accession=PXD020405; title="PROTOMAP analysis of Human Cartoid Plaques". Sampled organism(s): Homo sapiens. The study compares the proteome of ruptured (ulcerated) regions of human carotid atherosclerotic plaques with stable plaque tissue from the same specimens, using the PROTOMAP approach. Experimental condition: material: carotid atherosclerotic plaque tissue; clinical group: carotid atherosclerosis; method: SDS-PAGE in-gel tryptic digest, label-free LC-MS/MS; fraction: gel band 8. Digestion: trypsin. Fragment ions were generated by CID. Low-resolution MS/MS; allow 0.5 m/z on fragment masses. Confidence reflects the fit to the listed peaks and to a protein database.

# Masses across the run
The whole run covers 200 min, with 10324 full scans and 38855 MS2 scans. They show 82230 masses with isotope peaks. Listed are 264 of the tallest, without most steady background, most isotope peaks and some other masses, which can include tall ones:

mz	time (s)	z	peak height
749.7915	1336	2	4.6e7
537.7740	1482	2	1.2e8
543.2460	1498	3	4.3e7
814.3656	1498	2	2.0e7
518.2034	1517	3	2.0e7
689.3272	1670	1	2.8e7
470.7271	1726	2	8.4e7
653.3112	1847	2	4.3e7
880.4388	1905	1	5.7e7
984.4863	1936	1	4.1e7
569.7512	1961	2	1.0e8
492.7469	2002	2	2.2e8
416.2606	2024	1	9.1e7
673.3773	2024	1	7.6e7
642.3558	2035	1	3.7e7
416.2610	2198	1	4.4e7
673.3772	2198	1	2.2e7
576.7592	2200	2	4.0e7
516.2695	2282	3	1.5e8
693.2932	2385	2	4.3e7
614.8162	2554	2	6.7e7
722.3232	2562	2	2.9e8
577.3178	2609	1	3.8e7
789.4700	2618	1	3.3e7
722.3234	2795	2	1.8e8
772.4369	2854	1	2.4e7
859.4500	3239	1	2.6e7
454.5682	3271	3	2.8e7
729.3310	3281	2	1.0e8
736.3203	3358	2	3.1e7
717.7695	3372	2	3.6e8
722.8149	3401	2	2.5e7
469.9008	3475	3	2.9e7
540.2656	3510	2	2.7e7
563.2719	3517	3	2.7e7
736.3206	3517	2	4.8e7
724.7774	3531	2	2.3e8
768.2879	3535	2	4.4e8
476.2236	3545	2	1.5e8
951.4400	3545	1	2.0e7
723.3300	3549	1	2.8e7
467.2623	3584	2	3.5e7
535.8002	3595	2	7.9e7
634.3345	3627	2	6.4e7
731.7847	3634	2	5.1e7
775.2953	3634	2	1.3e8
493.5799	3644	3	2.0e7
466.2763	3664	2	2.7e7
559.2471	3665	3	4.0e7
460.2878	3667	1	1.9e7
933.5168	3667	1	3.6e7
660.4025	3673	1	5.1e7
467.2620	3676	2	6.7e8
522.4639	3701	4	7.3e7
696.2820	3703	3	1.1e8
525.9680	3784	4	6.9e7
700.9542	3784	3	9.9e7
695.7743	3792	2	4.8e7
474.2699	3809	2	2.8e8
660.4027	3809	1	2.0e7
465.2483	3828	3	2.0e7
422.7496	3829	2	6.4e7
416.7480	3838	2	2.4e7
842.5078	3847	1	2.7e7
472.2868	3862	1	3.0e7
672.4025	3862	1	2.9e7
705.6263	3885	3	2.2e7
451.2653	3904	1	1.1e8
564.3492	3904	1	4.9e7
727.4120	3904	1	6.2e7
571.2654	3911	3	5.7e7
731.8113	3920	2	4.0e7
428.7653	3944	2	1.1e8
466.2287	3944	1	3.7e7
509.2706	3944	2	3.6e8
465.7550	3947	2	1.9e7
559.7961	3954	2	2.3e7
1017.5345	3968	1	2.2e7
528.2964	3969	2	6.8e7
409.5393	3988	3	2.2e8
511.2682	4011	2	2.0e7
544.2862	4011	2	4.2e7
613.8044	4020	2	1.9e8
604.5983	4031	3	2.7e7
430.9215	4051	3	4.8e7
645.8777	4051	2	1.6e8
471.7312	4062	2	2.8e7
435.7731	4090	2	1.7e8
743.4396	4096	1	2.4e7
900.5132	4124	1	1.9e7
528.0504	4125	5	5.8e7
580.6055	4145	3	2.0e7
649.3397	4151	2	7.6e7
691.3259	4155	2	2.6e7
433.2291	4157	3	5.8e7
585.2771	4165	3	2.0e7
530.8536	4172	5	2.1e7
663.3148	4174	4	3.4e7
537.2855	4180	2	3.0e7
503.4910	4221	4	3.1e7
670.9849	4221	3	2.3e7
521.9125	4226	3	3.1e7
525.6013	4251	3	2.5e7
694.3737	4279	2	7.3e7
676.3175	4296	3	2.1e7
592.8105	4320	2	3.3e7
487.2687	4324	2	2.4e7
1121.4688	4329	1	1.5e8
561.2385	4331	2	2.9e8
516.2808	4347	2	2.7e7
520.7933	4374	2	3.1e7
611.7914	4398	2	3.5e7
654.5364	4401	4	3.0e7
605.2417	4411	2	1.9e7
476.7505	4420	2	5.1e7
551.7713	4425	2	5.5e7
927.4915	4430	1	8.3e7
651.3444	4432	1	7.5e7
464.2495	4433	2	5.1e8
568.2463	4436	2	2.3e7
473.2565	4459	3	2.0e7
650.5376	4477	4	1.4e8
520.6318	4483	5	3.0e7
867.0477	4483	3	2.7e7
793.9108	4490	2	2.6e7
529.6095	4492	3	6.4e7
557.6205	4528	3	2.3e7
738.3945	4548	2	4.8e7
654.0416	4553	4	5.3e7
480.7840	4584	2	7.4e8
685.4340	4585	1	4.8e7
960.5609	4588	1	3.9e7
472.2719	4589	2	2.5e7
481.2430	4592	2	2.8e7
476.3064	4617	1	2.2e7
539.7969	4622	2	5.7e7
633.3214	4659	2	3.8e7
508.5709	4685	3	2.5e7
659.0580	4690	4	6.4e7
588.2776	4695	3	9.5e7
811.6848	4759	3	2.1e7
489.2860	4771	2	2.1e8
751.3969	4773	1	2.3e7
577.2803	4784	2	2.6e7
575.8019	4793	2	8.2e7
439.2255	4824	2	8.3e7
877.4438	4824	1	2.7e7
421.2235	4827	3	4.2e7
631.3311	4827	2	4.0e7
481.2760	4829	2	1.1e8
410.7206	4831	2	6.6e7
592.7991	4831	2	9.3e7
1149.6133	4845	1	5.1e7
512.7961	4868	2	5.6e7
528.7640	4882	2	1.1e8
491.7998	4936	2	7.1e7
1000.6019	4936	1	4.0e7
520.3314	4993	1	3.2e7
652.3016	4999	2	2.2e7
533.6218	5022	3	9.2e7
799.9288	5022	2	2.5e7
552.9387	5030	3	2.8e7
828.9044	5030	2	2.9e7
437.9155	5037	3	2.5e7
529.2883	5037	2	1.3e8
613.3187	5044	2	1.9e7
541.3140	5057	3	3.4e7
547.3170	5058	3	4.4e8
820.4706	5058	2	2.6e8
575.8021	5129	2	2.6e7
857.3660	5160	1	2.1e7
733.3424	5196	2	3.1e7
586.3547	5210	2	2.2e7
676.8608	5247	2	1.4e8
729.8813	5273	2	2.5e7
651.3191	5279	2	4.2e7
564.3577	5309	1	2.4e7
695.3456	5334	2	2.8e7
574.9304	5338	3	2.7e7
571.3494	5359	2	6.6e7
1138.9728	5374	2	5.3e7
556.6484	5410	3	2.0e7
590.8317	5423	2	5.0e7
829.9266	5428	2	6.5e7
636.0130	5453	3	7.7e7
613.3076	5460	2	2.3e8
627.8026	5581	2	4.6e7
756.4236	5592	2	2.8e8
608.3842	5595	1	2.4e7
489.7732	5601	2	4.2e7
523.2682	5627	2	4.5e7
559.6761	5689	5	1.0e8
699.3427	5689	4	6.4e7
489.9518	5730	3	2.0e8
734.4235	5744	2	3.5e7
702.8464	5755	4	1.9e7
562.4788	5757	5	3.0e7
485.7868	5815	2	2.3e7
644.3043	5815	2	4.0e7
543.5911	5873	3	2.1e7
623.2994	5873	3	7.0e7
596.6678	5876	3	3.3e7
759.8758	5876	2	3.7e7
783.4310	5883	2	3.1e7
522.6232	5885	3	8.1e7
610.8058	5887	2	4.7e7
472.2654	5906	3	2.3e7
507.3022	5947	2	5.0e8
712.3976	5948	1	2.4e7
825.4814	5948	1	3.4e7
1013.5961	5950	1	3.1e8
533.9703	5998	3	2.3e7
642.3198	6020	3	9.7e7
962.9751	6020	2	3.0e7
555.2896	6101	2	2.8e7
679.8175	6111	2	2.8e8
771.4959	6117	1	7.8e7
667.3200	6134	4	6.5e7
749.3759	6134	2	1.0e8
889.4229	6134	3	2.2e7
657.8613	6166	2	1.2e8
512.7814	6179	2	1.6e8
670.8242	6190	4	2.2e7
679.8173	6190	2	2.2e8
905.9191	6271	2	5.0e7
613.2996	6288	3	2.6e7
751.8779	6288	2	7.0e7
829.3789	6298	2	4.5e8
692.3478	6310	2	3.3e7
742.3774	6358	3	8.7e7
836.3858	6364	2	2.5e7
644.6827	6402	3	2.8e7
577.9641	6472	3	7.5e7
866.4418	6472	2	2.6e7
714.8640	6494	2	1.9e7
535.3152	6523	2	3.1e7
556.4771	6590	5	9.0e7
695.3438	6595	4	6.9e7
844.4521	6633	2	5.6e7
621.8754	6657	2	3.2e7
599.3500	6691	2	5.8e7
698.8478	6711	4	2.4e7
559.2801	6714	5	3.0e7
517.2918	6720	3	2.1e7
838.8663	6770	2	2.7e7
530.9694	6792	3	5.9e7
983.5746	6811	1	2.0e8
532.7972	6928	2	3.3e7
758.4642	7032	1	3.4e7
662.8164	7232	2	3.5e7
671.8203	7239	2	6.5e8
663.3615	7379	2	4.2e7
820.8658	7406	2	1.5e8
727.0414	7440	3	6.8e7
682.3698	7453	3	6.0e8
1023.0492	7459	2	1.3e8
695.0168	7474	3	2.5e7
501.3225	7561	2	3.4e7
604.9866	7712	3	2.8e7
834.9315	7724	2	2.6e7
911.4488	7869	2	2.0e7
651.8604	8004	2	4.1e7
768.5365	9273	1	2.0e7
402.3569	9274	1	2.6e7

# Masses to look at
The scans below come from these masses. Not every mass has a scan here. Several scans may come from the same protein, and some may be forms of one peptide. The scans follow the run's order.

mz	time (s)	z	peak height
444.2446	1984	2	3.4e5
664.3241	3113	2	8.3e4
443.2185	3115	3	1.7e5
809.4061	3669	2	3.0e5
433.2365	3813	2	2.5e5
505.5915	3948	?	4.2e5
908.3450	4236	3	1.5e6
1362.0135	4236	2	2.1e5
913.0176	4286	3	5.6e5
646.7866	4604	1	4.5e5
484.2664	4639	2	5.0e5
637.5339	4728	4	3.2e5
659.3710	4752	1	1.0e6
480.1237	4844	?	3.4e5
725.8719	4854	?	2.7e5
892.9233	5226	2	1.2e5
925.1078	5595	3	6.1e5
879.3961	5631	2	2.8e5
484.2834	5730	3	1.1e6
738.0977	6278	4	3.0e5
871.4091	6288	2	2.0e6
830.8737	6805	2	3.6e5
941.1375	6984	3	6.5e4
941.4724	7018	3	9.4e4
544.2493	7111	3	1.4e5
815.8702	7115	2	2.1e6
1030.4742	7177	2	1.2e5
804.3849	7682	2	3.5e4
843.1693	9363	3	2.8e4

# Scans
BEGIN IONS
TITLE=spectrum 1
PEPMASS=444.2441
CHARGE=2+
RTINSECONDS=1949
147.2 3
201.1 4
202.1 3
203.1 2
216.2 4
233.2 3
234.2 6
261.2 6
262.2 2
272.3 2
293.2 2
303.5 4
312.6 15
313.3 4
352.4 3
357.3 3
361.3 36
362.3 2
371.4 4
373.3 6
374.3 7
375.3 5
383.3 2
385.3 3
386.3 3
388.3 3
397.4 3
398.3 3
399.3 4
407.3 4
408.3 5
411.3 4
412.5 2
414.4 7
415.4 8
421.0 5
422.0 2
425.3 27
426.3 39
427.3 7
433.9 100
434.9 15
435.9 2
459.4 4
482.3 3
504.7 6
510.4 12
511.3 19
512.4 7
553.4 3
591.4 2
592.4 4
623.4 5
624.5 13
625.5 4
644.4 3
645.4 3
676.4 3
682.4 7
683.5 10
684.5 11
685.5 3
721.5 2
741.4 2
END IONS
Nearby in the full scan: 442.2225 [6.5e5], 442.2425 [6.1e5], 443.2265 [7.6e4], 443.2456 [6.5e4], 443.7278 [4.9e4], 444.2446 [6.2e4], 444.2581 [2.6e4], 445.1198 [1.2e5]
Fragment assignments: -
Hits: none found

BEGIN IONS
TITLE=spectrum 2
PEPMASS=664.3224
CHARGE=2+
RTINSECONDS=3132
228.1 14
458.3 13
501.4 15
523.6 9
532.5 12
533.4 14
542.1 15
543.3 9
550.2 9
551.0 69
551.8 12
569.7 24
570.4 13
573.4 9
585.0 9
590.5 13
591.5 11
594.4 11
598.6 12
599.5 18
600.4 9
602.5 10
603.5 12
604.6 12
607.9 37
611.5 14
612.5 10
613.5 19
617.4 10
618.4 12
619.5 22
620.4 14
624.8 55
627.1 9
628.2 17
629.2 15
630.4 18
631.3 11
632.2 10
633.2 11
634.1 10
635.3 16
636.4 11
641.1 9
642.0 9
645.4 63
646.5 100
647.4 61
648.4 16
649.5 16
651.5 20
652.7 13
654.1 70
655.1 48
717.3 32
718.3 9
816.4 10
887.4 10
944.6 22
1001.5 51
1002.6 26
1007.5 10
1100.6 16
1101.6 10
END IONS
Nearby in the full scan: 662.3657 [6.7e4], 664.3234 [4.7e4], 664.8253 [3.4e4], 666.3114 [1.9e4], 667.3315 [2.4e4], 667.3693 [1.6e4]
Fragment assignments: y3 +HC[Propionamide]K (458.3); y4 +D (573.4); y5 +G (630.4); y6 +S (717.3); y8 +GL (887.4); y9 +G (944.6); y10 +G (1001.5); y10++ (501.4); y11 +V (1100.6); y11++ (551.0); y12++ +N (607.9); b2 +IN (228.1); b7 (611.5); b11 (1007.5); b7-NH3 (594.4); y6 iso1 (718.3); y10 iso1 (1002.6); y11 iso1 (1101.6)
Hits:
* INVGGGLSGDHC[Propionamide]K (90%)
From: Complement component C8 alpha chain (C8A, P07357)

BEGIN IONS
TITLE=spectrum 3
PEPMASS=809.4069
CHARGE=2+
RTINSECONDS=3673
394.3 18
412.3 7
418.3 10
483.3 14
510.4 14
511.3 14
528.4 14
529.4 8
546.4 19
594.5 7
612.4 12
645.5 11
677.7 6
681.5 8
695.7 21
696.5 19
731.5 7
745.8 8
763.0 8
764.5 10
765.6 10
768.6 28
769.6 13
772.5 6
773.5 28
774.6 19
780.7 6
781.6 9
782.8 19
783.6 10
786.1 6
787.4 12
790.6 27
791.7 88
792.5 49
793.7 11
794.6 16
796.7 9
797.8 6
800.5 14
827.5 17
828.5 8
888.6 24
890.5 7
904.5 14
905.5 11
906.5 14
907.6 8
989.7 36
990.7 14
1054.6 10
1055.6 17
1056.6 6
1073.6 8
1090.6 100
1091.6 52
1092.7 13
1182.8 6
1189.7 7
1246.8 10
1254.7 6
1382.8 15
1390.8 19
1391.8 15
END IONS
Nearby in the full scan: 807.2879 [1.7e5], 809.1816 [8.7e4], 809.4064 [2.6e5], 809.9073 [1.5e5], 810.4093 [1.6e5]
Fragment assignments: y4 (418.3); y5 +Q (546.4); y6 +V (645.5); y7 +Q (773.5); y8 +D (888.6); y9 +T (989.7); y10 +T (1090.6); y11 +V (1189.7); y12 +G (1246.8); y14 +GS (1390.8); y15++ +V (745.8); b6 (528.4); y10-NH3 (1073.6); b5-NH3 (412.3); b6-H2O (510.4); b7-NH3 (612.4); b9-H2O (827.5); b11-H2O (1054.6); b11-NH3 (1055.6); b12-H2O (1182.8); b13-NH3 (1254.7); b14-H2O (1382.8); p-H2O++ (800.5); b9-H2O iso1 (828.5); y9 iso1 (990.7); b11-NH3 iso1 (1056.6); y10 iso1 (1091.6); y14 iso1 (1391.8)
Hits:
* QVGSGVTTDQVQAEAK (99%)
From: Immunoglobulin heavy constant mu (IGHM, P01871) (or a close relative)

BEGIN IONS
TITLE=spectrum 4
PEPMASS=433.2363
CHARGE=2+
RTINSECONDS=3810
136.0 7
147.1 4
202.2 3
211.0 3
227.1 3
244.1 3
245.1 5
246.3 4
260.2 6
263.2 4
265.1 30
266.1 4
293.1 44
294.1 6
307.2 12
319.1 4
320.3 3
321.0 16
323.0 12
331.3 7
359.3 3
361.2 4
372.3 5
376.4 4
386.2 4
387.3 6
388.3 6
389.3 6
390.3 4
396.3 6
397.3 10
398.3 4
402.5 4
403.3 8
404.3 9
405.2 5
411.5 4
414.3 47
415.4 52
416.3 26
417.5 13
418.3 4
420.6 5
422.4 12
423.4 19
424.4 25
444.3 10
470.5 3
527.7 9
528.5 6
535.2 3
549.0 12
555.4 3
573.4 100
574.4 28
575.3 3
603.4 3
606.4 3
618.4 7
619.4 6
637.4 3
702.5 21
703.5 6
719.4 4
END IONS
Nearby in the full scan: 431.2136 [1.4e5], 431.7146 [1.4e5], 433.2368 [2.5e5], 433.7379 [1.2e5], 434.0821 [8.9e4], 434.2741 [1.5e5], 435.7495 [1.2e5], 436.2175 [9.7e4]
Fragment assignments: y1 +K (147.1); y3 +LA (331.3); y4 +L (444.3); y5 +E (573.4); b2 +EY (293.1); b3 +E (422.4); b4 +L (535.2); y5-H2O (555.4); b3-H2O (404.3); a2 (265.1); p-H2O++ (424.4); immonium Y (136.0); y5 iso1 (574.4)
Hits:
* EYELLAK (70%)
* YEELLAK (5%)
* anything else (25%)
From: Ras association domain-containing protein 9 (RASSF9, O75901), if the peptide is right

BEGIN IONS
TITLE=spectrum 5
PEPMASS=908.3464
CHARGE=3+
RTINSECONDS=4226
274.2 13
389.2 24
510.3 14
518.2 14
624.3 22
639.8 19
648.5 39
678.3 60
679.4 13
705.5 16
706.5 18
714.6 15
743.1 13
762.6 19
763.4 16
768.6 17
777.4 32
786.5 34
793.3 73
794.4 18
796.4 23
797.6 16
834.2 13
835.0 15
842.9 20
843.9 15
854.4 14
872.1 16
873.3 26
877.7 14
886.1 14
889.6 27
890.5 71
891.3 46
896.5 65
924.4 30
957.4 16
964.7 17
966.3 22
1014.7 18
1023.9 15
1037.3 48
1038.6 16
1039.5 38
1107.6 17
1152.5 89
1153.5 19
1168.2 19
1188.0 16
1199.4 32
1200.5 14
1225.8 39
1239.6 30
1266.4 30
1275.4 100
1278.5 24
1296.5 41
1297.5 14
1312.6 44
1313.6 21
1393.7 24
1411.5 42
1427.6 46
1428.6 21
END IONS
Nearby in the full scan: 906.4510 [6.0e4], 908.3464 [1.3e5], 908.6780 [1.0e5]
Fragment assignments: y2 +VR (274.2); y3 +D (389.2); y4 +E (518.2); y5 +C[Carbamidomethyl] (678.3); y6 +D (793.3); y8 +ED (1037.3); y9 +D (1152.5); y10 +S (1239.6); y11 +G (1296.5); y12 +D (1411.5); y12++ (706.5); y14++ +C[Carbamidomethyl]L (842.9); y16++ +QD (964.7); y19++ +NGD (1107.6); b4 (510.3); b5 +N (624.3); b7 +GD (796.4); b8 +Q (924.4); b9 +D (1039.5); b10 +C[Carbamidomethyl] (1199.4); b11 +L (1312.6); b12 +D (1427.6); b12++ (714.6); b13++ +G (743.1); b14++ +S (786.5); b17++ +DED (966.3); b20++ +DC[Carbamidomethyl]E (1168.2); b21++ +D (1225.8); b22++ +V (1275.4); y11-H2O (1278.5); y11-H2O++ (639.8); b14-H2O++ (777.4); b15-H2O++ (835.0); y5 iso1 (679.4); y6 iso1 (794.4); y9 iso1 (1153.5); b10 iso1 (1200.5); y11 iso1 (1297.5); b11 iso1 (1313.6); b12 iso1 (1428.6)
Hits:
* HLVC[Carbamidomethyl]NGDQDC[Carbamidomethyl]LDGSDEDDC[Carbamidomethyl]EDVR (99%)
From: Complement component C8 alpha chain (C8A, P07357)

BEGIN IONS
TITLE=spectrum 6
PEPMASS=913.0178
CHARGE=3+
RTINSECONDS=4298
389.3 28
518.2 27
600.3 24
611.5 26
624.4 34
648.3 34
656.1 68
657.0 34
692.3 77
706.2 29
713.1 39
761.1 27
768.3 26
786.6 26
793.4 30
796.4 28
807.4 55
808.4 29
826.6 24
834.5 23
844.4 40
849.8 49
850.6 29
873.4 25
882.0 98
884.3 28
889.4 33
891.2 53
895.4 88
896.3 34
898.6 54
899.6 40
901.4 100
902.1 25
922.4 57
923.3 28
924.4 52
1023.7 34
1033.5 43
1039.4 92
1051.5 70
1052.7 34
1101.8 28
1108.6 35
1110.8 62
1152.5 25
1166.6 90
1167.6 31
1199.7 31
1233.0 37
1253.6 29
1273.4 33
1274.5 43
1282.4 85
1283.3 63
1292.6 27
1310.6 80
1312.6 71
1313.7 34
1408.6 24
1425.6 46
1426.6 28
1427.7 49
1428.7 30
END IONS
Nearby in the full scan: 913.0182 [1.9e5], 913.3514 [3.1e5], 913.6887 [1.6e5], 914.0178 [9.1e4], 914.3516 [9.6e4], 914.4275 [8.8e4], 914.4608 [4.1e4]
Against scan 5, this peptide measures about 14.01 Da heavier. The peaks in common include that scan's b7, b8, b9, b10, b11, b12, b14++ and y3. Moved by the same mass, divided by the ion's charge: scan 5's b22++ to 1282.4, y5 to 692.3, y6 to 807.4, y8 to 1051.5, y9 to 1166.6.
Fragment assignments: y3 +DVR (389.3); y5 +C[Propionamide]E (692.3); y6 +D (807.4); y7 +D (922.4); y8 +E (1051.5); y9 +D (1166.6); y10 +S (1253.6); y11 +G (1310.6); y11++ (656.1); y12 +D (1425.6); y14++ +C[Carbamidomethyl]L (849.8); b5 (624.4); b7 +GD (796.4); b8 +Q (924.4); b9 +D (1039.4); b10 +C[Carbamidomethyl] (1199.7); b10++ (600.3); b11 +L (1312.6); b12 +D (1427.7); b14++ +GS (786.6); b18++ (1023.7); b19++ +C[Propionamide] (1110.8); b22++ +EDV (1282.4); y12-NH3 (1408.6); y13-H2O++ (761.1); y6 iso1 (808.4); y7 iso1 (923.3); y9 iso1 (1167.6); b11 iso1 (1313.7); y12 iso1 (1426.6); b12 iso1 (1428.7)
Hits:
* HLVC[Carbamidomethyl]NGDQDC[Carbamidomethyl]LDGSDEDDC[Propionamide]EDVR (90%)
From: Complement component C8 alpha chain (C8A, P07357)

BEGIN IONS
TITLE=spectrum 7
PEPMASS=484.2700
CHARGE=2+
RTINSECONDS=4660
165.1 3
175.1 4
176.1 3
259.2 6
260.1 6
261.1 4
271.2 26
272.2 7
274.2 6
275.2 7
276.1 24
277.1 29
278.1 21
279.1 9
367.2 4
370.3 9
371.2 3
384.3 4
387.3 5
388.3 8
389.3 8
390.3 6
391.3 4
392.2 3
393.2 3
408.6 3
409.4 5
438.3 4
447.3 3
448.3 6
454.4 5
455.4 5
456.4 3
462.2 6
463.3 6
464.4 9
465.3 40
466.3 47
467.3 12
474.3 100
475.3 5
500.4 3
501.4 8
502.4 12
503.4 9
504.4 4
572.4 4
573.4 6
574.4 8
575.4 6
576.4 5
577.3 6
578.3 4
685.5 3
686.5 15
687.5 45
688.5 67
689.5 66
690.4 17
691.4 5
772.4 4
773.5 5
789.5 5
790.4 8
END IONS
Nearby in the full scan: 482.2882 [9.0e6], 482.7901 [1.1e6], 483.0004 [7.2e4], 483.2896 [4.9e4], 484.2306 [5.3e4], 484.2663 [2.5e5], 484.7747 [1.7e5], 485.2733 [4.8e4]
Fragment assignments: y2 +KK (275.2); y3 +N (389.3); y4 +N (503.4); y6 +VS (689.5); b2 +M[Oxidation]K (276.1); b4 +VS (462.2); b5 +N (576.4); y5-H2O (572.4); y5-NH3 (573.4); b2-NH3 (259.2); a7 (790.4); y4 iso1 (504.4)
Hits:
* M[Oxidation]KVSNNKK as its M+3 isotope (75%)
* anything else (25%)

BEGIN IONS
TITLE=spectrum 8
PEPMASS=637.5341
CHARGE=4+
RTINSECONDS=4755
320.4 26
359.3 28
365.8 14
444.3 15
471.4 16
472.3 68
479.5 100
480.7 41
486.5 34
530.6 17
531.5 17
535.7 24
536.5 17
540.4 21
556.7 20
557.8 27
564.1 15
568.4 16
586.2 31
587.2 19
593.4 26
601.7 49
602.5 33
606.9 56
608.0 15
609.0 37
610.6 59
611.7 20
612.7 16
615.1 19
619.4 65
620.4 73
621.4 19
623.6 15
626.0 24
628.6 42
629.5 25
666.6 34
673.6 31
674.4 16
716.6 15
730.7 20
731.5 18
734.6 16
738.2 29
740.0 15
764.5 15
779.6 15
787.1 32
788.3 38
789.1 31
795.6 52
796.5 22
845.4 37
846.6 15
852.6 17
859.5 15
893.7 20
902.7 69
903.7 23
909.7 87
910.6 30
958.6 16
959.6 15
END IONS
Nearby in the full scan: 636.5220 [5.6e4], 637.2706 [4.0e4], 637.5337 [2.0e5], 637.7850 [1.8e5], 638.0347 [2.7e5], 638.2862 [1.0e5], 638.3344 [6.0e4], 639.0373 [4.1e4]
Fragment assignments: -
Hits: no peptide assigned

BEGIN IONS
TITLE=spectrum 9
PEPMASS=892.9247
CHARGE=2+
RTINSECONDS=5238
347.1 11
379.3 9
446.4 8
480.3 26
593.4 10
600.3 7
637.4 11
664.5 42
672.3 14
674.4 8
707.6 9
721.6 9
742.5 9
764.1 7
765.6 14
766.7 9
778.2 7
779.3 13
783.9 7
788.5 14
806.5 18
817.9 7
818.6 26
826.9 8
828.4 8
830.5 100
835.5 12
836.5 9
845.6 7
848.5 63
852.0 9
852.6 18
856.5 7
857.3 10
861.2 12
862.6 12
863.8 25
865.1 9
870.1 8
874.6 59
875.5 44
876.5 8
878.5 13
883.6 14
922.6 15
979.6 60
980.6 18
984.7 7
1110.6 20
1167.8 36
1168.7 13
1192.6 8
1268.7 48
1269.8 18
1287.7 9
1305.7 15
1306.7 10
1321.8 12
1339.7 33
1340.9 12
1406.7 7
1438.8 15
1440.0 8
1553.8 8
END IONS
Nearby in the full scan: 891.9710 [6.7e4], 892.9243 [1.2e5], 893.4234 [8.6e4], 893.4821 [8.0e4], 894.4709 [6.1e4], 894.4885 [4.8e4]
Fragment assignments: y3 +FGR (379.3); y4 +T (480.3); y5 +I (593.4); y6 +Q (721.6); y7 +N (835.5); y8 +S (922.6); y9 +G (979.6); y10 +M (1110.6); y11 +G (1167.8); y12 +T (1268.7); y13 +A (1339.7); y14 +V (1438.8); y15++ +Q (783.9); b3 +M[Oxidation]AQ (347.1); b4 +V (446.4); b8 (806.5); b12 (1192.6); b13 +I (1305.7); b14 +T (1406.7); b15 +F (1553.8); y7-NH3 (818.6); y13-H2O (1321.8); b6-H2O (600.3); b8-H2O (788.5); b9-H2O (845.6); b13-H2O (1287.7); y9 iso1 (980.6); y11 iso1 (1168.7); y12 iso1 (1269.8); b13 iso1 (1306.7); y13 iso1 (1340.9); y14 iso1 (1440.0)
Hits:
* M[Oxidation]AQVATGMGSNQITFGR (99%)
From: Epsin-2 (EPN2, O95208)

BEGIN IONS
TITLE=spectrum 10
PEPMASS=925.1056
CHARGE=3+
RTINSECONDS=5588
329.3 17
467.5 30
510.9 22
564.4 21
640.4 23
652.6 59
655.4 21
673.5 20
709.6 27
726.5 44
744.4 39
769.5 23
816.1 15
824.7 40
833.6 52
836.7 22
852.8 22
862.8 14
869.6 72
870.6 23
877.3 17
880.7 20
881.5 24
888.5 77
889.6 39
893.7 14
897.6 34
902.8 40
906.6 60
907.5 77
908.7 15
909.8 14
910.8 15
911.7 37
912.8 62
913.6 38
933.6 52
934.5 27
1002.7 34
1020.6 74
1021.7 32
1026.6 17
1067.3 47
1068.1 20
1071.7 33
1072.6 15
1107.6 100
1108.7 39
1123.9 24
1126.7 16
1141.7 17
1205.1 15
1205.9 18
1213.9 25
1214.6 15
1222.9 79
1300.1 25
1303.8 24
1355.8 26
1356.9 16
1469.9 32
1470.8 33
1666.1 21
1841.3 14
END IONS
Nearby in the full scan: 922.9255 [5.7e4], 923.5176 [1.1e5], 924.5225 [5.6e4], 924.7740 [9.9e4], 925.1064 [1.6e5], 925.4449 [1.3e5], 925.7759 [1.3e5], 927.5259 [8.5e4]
Fragment assignments: y8 (933.6); y8++ (467.5); y9 +S (1020.6); y9++ (510.9); y10 +S (1107.6); y12 +PV (1303.8); y12++ (652.6); y15++ +TQN[Deamidated] (824.7); y16++ +G (852.8); y17++ +G (881.5); y20++ +EQD (1067.3); y23++ +PTL (1222.9); b3 +SQL (329.3); b6 +PTL (640.4); b7 +E (769.5); b8 +Q (897.6); b11 +DGG (1126.7); b13 +TQ (1355.8); b14 +N[Deamidated] (1470.8); b21++ (1071.7); b25++ (1300.1); y8 iso1 (934.5); y9 iso1 (1021.7); y10 iso1 (1108.7); b13 iso1 (1356.9)
Hits:
* SQLPTLEQDGGTQN[Deamidated]PVSSPGM[Oxidation]SQELR (55%)
* SQLPTLEQDGGTQN[Deamidated]PVSSP[Oxidation]GMSQELR (25%)
* SQLPTLEQDGGTQ[Deamidated]NPVSSPGM[Oxidation]SQELR (10%)
From: Transcriptional coactivator YAP1 (YAP1, P46937)

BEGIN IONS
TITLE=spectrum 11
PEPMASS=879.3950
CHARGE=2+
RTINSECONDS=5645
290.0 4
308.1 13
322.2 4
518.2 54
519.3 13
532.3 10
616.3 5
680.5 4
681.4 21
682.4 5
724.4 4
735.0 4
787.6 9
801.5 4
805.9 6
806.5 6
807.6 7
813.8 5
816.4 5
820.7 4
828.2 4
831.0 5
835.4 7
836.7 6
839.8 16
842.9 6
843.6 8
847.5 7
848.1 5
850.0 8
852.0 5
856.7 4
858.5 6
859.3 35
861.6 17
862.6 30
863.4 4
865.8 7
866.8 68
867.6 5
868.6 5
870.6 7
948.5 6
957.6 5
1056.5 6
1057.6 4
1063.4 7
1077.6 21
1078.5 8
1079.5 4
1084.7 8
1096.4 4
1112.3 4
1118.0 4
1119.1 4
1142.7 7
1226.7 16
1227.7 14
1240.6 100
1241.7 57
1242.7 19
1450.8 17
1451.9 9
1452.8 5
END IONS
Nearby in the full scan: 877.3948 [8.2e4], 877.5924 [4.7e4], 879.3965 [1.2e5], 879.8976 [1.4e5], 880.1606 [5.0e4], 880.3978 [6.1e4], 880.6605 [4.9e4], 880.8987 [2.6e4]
Fragment assignments: y2 +C[Carbamidomethyl]E (308.1); y4 +PI (518.2); y5 +Y (681.4); y7 +FE (957.6); y9 +GK (1142.7); y12++ +C[Propionamide]QE (787.6); b5 (616.3); b7 +GK (801.5); b8 +F (948.5); b9 +E (1077.6); b10 +Y (1240.6); b12 +PI (1450.8); p-H2O++ (870.6); y4 iso1 (519.3); y5 iso1 (682.4); b9 iso1 (1078.5); b10 iso1 (1241.7); b12 iso1 (1451.9)
Hits:
* AIC[Propionamide]QEGKFEYPIC[Carbamidomethyl]E (70%)
* anything else (30%)
From: Complement factor H-related protein 5 (CFHR5, Q9BXR6), if the peptide is right

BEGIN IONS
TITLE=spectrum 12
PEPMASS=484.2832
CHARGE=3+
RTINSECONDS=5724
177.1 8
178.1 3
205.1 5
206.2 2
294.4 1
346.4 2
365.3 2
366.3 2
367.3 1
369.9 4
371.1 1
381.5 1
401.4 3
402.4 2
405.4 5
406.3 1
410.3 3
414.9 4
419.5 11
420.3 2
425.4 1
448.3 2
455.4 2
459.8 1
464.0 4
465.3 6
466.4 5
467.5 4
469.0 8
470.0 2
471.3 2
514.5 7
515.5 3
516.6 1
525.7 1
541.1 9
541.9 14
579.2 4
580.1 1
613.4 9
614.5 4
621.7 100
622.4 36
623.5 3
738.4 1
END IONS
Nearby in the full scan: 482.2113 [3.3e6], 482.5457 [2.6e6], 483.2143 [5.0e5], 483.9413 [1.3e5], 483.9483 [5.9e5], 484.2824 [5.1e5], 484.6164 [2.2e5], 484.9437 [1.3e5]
Fragment assignments: y3 +LLR (401.4); y4 +I (514.5); b8++ (469.0); y4 iso1 (515.5)
Hits:
* LC[Carbamidomethyl]LMGHKPILLR (90%)
From: 5'-3' DNA helicase ZGRF1 (ZGRF1, Q86YA3)

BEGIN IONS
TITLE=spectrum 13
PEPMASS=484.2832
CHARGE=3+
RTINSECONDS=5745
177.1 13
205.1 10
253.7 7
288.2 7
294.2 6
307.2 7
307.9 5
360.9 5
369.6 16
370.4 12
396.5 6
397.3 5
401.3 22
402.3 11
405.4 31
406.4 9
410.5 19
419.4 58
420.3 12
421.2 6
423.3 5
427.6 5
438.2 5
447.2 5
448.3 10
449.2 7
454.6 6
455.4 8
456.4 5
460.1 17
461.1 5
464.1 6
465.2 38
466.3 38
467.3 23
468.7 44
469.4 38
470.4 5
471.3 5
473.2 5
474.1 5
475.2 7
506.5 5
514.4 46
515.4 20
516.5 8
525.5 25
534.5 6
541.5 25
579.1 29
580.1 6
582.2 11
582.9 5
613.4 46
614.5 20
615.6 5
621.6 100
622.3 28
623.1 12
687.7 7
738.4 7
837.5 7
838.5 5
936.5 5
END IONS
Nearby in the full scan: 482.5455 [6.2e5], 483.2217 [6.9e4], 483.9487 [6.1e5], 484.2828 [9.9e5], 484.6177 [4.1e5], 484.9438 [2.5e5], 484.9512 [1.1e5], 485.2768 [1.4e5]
The same precursor as scan 12 and at about the same time. Recurring here: that scan's b8++, y3 and y4.
Fragment assignments: y2 +LR (288.2); y3 +L (401.3); y4 +I (514.4); b8++ (469.4); b10++ +IL (582.2); y4 iso1 (515.4)
Hits:
* LC[Carbamidomethyl]LMGHKPILLR (85%)
* anything else (15%)
From: 5'-3' DNA helicase ZGRF1 (ZGRF1, Q86YA3)

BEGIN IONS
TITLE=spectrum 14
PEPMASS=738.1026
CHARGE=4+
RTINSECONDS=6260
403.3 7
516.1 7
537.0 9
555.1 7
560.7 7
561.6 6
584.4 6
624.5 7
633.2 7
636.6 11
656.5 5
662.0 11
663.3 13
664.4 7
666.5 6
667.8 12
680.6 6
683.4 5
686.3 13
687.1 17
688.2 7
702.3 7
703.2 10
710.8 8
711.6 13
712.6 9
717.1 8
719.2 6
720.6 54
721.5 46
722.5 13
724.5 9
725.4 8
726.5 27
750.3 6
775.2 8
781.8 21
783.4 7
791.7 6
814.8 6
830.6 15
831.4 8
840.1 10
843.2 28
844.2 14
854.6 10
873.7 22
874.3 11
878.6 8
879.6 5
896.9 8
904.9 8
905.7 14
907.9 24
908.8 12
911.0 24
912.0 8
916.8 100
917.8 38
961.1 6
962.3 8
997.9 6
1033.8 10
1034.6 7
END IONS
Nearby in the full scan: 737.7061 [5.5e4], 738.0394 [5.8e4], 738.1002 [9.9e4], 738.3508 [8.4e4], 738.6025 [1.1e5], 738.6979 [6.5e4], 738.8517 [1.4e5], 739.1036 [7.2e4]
Fragment assignments: y5 (584.4); y11++ (636.6); y15++ (843.2); y16++ +E (907.9); y23+++ (873.7); y24+++ +E (916.8); b12++ (662.0); b13++ +E (726.5); b15++ +NI (840.1); b17++ +EI (961.1)
Hits:
* AMEEM[Oxidation]N[Deamidated]GKDLEGENIEIVFAKPPDQK (40%)
* AM[Oxidation]EEMN[Deamidated]GKDLEGENIEIVFAKPPDQK (25%)
* AMEEM[Oxidation]NGKDLEGEN[Deamidated]IEIVFAKPPDQK (10%)
* anything else (25%)
From: Heterogeneous nuclear ribonucleoprotein Q (SYNCRIP, O60506), if the peptide is right

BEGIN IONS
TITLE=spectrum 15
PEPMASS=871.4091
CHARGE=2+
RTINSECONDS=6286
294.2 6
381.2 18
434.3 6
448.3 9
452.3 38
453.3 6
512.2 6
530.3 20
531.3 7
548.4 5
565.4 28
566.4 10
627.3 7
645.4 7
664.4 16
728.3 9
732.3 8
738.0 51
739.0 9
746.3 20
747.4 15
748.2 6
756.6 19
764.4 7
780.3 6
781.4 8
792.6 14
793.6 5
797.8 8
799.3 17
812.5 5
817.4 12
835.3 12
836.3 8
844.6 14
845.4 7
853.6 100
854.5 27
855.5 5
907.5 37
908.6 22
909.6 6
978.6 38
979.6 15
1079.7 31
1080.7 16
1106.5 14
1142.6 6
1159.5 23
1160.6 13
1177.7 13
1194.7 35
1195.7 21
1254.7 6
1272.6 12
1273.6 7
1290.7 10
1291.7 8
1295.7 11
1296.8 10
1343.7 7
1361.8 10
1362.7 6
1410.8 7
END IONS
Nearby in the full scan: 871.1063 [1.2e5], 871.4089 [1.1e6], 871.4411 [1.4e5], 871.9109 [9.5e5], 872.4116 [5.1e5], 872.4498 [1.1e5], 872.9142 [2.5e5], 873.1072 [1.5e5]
Fragment assignments: y2 +FK (294.2); y3 +S (381.2); y4 +A (452.3); y5 +I (565.4); y6 +V (664.4); y7 +Q (792.6); y8 +D (907.5); y9 +A (978.6); y10 +T (1079.7); y11 +D (1194.7); y12 +T (1295.7); y13 +D (1410.8); y14++ +T (756.6); b7 (764.4); b8 +A (835.3); b12 (1290.7); b13 +A (1361.8); y4-H2O (434.3); b5-H2O (530.3); b6-H2O (645.4); b7-H2O (746.3); b8-H2O (817.4); b11-H2O (1159.5); b12-H2O (1272.6); b13-H2O (1343.7); y11-NH3 or b11 (1177.7); y4 iso1 (453.3); b5-H2O iso1 (531.3); y5 iso1 (566.4); y7 iso1 (793.6); b8 iso1 (836.3); y8 iso1 (908.6); y9 iso1 (979.6); y10 iso1 (1080.7); y11 iso1 (1195.7); b12 iso1 (1291.7); y12 iso1 (1296.8); b13 iso1 (1362.7)
Hits:
* ETTDTDTADQVIASFK (99%)
From: Alpha-actinin-4 (ACTN4, O43707)

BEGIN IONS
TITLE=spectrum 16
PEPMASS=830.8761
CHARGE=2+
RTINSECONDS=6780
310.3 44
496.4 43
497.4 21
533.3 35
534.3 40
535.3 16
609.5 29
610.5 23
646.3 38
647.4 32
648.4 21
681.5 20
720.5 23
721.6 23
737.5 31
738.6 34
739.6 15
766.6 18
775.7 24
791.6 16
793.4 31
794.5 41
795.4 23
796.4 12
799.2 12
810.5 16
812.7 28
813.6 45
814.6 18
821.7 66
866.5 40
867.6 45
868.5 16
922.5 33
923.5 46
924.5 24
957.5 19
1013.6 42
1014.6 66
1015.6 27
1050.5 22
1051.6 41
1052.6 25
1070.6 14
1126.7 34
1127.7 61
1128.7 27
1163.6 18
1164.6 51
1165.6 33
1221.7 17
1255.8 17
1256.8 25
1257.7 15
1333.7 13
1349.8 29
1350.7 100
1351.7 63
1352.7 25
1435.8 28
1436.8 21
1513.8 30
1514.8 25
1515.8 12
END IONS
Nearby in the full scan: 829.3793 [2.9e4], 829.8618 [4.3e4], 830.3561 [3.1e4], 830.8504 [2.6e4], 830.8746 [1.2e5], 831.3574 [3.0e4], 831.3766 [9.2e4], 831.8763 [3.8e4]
Fragment assignments: y4 (534.3); y6 +EF (810.5); y7 +M[Oxidation] (957.5); y8 +L (1070.6); b9 (1127.7); y5 or y10++ (681.5); p-H2O++ (821.7); y4 iso1 (535.3); b9 iso1 (1128.7)
Hits:
* ALDQYLM[Oxidation]EFNAC[Propionamide]R (35%)
* anything else (65%)
From: Complement component C8 alpha chain (C8A, P07357), if the peptide is right

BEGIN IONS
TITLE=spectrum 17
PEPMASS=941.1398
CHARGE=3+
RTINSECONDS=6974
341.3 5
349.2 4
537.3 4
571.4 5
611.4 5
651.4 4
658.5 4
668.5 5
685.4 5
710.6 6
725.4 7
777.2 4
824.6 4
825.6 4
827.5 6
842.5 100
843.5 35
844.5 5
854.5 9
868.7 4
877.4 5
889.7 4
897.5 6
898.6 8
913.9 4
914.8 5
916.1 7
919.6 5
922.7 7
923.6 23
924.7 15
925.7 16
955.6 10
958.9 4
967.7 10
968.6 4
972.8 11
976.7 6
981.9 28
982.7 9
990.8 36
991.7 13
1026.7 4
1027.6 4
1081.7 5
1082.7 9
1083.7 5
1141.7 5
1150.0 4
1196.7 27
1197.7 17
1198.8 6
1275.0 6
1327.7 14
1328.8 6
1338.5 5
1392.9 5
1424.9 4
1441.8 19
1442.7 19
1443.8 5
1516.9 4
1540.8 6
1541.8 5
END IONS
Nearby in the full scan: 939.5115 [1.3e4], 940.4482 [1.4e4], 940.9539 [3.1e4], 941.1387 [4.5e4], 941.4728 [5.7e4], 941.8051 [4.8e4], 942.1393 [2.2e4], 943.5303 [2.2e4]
Fragment assignments: y7 (658.5); y9 +PS (842.5); y10 +L (955.6); y11 +A (1026.7); y12 +D (1141.7); y18++ (922.7); y19++ +T (972.8); b8 (877.4); b16++ (898.6); b18++ +AL (990.8); b20++ +PS (1082.7); b18-H2O++ or b18-NH3++ (981.9); y9 iso1 (843.5)
Hits:
* EHGSLPQQTTLLDLM[Oxidation]DALPSSGPAAQK (90%)
From: Epsin-2 (EPN2, O95208)

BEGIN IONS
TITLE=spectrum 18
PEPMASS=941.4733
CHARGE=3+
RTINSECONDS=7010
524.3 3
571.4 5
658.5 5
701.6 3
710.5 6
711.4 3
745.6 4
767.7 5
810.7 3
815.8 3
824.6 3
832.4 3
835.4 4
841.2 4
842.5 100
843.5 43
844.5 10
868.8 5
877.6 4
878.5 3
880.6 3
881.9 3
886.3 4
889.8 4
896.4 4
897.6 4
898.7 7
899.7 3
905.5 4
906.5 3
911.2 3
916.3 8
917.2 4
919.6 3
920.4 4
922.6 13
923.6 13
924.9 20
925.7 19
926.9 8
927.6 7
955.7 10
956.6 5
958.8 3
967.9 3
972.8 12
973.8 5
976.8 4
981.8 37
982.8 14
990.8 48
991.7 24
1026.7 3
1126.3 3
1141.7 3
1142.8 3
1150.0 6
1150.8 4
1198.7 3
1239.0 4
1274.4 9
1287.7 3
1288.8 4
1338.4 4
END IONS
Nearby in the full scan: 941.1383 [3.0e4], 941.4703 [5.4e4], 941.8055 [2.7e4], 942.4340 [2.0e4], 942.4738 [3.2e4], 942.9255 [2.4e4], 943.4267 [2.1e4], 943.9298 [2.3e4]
Fragment assignments: y7 (658.5); y8 +S (745.6); y9 +P (842.5); y10 +L (955.7); y11 +A (1026.7); y12 +D (1141.7); y14++ +LM[Oxidation] (701.6); y18++ (922.6); y19++ +T (972.8); b5 (524.3); b8 +PQQ (877.6); b18++ (990.8); b21++ +PSS (1126.3); b25++ (1274.4); b12-H2O (1287.7); b17-H2O++ (924.9); b18-H2O++ (981.8); y9 iso1 (843.5); b8 iso1 (878.5); y10 iso1 (956.6); y12 iso1 (1142.8)
Hits:
* EHGSLPQQTTLLDLM[Oxidation]DALPSSGPAAQK as its M+1 isotope (95%)
From: Epsin-2 (EPN2, O95208)

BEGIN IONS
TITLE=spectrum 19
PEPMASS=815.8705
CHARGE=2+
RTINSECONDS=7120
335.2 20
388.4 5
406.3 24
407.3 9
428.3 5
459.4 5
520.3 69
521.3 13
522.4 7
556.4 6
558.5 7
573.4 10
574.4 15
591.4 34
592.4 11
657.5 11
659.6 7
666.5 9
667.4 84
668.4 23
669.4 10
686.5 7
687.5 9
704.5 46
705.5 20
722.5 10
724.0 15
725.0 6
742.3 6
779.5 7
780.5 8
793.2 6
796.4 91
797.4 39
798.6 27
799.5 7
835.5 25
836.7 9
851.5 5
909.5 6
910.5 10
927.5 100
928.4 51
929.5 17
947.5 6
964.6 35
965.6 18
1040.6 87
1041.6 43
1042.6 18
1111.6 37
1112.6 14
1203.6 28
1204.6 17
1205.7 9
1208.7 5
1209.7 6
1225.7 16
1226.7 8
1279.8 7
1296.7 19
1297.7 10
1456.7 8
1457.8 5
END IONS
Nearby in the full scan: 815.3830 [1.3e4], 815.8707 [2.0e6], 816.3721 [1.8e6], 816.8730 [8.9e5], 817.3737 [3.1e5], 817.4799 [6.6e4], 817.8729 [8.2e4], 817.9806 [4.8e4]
Fragment assignments: y2 +C[Carbamidomethyl]R (335.2); y3 +A (406.3); y4 +N (520.3); y5 +F (667.4); y6 +E (796.4); y7 +M (927.5); y8 +L (1040.6); y9 +Y (1203.6); y10++ +Q (666.5); y11++ +D (724.0); y12++ +L (780.5); b4 (428.3); b5 +Y (591.4); b6 +L (704.5); b7 +M (835.5); b8 +E (964.6); b9 +F (1111.6); b10 +N (1225.7); b11 +A (1296.7); b12 +C[Carbamidomethyl] (1456.7); y3-H2O (388.4); y6-NH3 (779.5); y7-H2O (909.5); y7-NH3 (910.5); y10-H2O++ (657.5); b5-H2O (573.4); b5-NH3 (574.4); b6-H2O (686.5); b6-NH3 (687.5); b8-NH3 (947.5); b10-NH3 (1208.7); b11-NH3 (1279.8); y3 iso1 (407.3); y4 iso1 (521.3); b5 iso1 (592.4); y5 iso1 (668.4); b6 iso1 (705.5); y6 iso1 (797.4); y7 iso1 (928.4); b8 iso1 (965.6); y8 iso1 (1041.6); b9 iso1 (1112.6); y9 iso1 (1204.6); b10 iso1 (1226.7); b11 iso1 (1297.7); b12 iso1 (1457.8)
Hits:
* ALDQYLMEFNAC[Carbamidomethyl]R (99%)
From: Complement component C8 alpha chain (C8A, P07357)

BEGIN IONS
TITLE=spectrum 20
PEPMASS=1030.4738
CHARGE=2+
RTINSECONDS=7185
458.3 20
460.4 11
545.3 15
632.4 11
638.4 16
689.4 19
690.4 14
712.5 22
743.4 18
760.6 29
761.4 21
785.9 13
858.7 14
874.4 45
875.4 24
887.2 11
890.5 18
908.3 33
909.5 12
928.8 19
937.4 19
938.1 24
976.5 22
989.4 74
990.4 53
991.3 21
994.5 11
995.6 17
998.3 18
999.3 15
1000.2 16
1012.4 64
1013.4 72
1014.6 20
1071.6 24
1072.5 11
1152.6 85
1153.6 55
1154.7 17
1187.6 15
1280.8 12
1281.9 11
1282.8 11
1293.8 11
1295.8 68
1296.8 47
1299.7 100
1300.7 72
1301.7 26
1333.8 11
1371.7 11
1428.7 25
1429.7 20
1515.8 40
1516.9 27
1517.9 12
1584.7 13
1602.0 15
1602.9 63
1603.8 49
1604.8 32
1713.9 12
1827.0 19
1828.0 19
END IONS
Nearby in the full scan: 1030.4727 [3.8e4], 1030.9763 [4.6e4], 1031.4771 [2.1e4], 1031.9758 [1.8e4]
Fragment assignments: y4 (460.4); y6 +ND (689.4); y7 +A (760.6); y8 +N (874.4); y9 +D (989.4); y10 +Y (1152.6); y11 +F (1299.7); y12 +E (1428.7); y13 +S (1515.8); y14 +S (1602.9); y15++ +I (858.7); y16++ +G (887.2); y17++ +T (937.4); b5 (458.3); b6 +S (545.3); b7 +S (632.4); b9 +EF (908.3); b10 +Y (1071.6); b13 +DNA (1371.7); b16 +NDL (1713.9); b17 +L (1827.0); y14-H2O (1584.7); b9-H2O (890.5); b8-H2O or y7-NH3 (743.4); y8 iso1 (875.4); b9 iso1 (909.5); y9 iso1 (990.4); b10 iso1 (1072.5); y10 iso1 (1153.6); y11 iso1 (1300.7); y12 iso1 (1429.7); y13 iso1 (1516.9); y14 iso1 (1603.8); b17 iso1 (1828.0)
Hits:
* ADTGISSEFYDNANDLLSK (99%)
From: Complement component C8 alpha chain (C8A, P07357)

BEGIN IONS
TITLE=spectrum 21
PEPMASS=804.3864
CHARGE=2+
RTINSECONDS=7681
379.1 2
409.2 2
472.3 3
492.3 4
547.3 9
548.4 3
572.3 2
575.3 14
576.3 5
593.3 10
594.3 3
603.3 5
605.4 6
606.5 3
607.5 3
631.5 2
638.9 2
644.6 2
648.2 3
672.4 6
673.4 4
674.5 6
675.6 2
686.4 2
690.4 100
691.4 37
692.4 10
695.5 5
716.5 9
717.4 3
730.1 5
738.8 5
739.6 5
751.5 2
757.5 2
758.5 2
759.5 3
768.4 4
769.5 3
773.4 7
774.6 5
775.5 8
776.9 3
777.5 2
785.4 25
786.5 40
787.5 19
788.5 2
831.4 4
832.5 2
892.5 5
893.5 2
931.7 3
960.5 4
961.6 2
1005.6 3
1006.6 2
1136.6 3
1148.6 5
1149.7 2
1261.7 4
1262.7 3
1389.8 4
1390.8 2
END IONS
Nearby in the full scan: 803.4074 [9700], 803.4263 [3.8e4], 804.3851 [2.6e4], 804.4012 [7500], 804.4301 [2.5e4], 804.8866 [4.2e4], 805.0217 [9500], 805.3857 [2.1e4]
Fragment assignments: y7 (777.5); y8 +D (892.5); y9 +L (1005.6); y10 +M (1136.6); b4 (472.3); b5 +M (603.3); b6 +L (716.5); b7 +D (831.4); b8 +E (960.5); b10 +GM (1148.6); b11 +L (1261.7); b12 +Q (1389.8); a5 (575.3); b6 iso1 (717.4); b7 iso1 (832.5); y8 iso1 (893.5); b8 iso1 (961.6); y9 iso1 (1006.6); b10 iso1 (1149.7); b11 iso1 (1262.7); b12 iso1 (1390.8)
Hits:
* KDDIMLDEGMLQSL (90%)
From: Complement component C8 alpha chain (C8A, P07357)

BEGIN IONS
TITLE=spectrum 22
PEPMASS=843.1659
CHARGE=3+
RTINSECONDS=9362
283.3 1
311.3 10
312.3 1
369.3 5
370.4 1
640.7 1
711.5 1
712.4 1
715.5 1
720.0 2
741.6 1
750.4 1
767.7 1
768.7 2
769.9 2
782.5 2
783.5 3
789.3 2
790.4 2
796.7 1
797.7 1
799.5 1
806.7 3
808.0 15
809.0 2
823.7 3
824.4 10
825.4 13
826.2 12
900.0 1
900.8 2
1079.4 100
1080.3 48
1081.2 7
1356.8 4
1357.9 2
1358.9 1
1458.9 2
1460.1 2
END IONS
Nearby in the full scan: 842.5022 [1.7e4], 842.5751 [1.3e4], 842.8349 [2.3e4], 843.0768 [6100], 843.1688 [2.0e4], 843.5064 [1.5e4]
Fragment assignments: -
Hits: no confident match

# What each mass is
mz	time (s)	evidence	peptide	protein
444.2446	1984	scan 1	unassigned	-
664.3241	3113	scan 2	INVGGGLSGDHC[Propionamide]K	C8A
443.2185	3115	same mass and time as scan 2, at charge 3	INVGGGLSGDHC[Propionamide]K	C8A
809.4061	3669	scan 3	QVGSGVTTDQVQAEAK	IGHM (or a close relative)
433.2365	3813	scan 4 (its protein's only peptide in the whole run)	EYELLAK (uncertain)	RASSF9, if the peptide is right (rests on one peptide)
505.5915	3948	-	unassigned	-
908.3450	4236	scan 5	HLVC[Carbamidomethyl]NGDQDC[Carbamidomethyl]LDGSDEDDC[Carbamidomethyl]EDVR	C8A
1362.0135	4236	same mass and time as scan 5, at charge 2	HLVC[Carbamidomethyl]NGDQDC[Carbamidomethyl]LDGSDEDDC[Carbamidomethyl]EDVR	C8A
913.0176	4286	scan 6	HLVC[Carbamidomethyl]NGDQDC[Carbamidomethyl]LDGSDEDDC[Propionamide]EDVR	C8A
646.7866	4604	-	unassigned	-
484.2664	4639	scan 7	M[Oxidation]KVSNNKK as its M+3 isotope (uncertain)	-
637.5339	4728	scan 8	unassigned	-
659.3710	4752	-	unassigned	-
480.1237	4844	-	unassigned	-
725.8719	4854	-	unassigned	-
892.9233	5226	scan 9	M[Oxidation]AQVATGMGSNQITFGR	EPN2
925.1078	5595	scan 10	SQLPTLEQDGGTQN[Deamidated]PVSSPGM[Oxidation]SQELR (site uncertain)	YAP1
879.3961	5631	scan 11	AIC[Propionamide]QEGKFEYPIC[Carbamidomethyl]E (uncertain)	CFHR5, if the peptide is right
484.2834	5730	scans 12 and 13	LC[Carbamidomethyl]LMGHKPILLR	ZGRF1
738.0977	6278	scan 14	AMEEM[Oxidation]N[Deamidated]GKDLEGENIEIVFAKPPDQK (only a guess)	SYNCRIP, if the peptide is right
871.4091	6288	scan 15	ETTDTDTADQVIASFK	ACTN4
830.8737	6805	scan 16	ALDQYLM[Oxidation]EFNAC[Propionamide]R (only a guess)	C8A, if the peptide is right
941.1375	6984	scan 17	EHGSLPQQTTLLDLM[Oxidation]DALPSSGPAAQK	EPN2
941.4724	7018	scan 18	EHGSLPQQTTLLDLM[Oxidation]DALPSSGPAAQK as its M+1 isotope	EPN2
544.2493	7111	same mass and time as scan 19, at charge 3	ALDQYLMEFNAC[Carbamidomethyl]R	C8A
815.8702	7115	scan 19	ALDQYLMEFNAC[Carbamidomethyl]R	C8A
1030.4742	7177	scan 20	ADTGISSEFYDNANDLLSK	C8A
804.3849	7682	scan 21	KDDIMLDEGMLQSL	C8A
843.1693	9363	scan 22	unassigned	-

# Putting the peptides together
- Scans 2, 5, 6, 19, 20 and 21: 5 peptides of Complement component C8 alpha chain (C8A, P07357). These scans cover residues 112-134, 221-239, 305-318, 388-400 and 486-498 of its 584 residues. Scan 16 may belong here too.
- Scans 9, 17 and 18: 2 peptides of Epsin-2 (EPN2, O95208). These scans cover residues 154-170 and 324-350 of its 641 residues.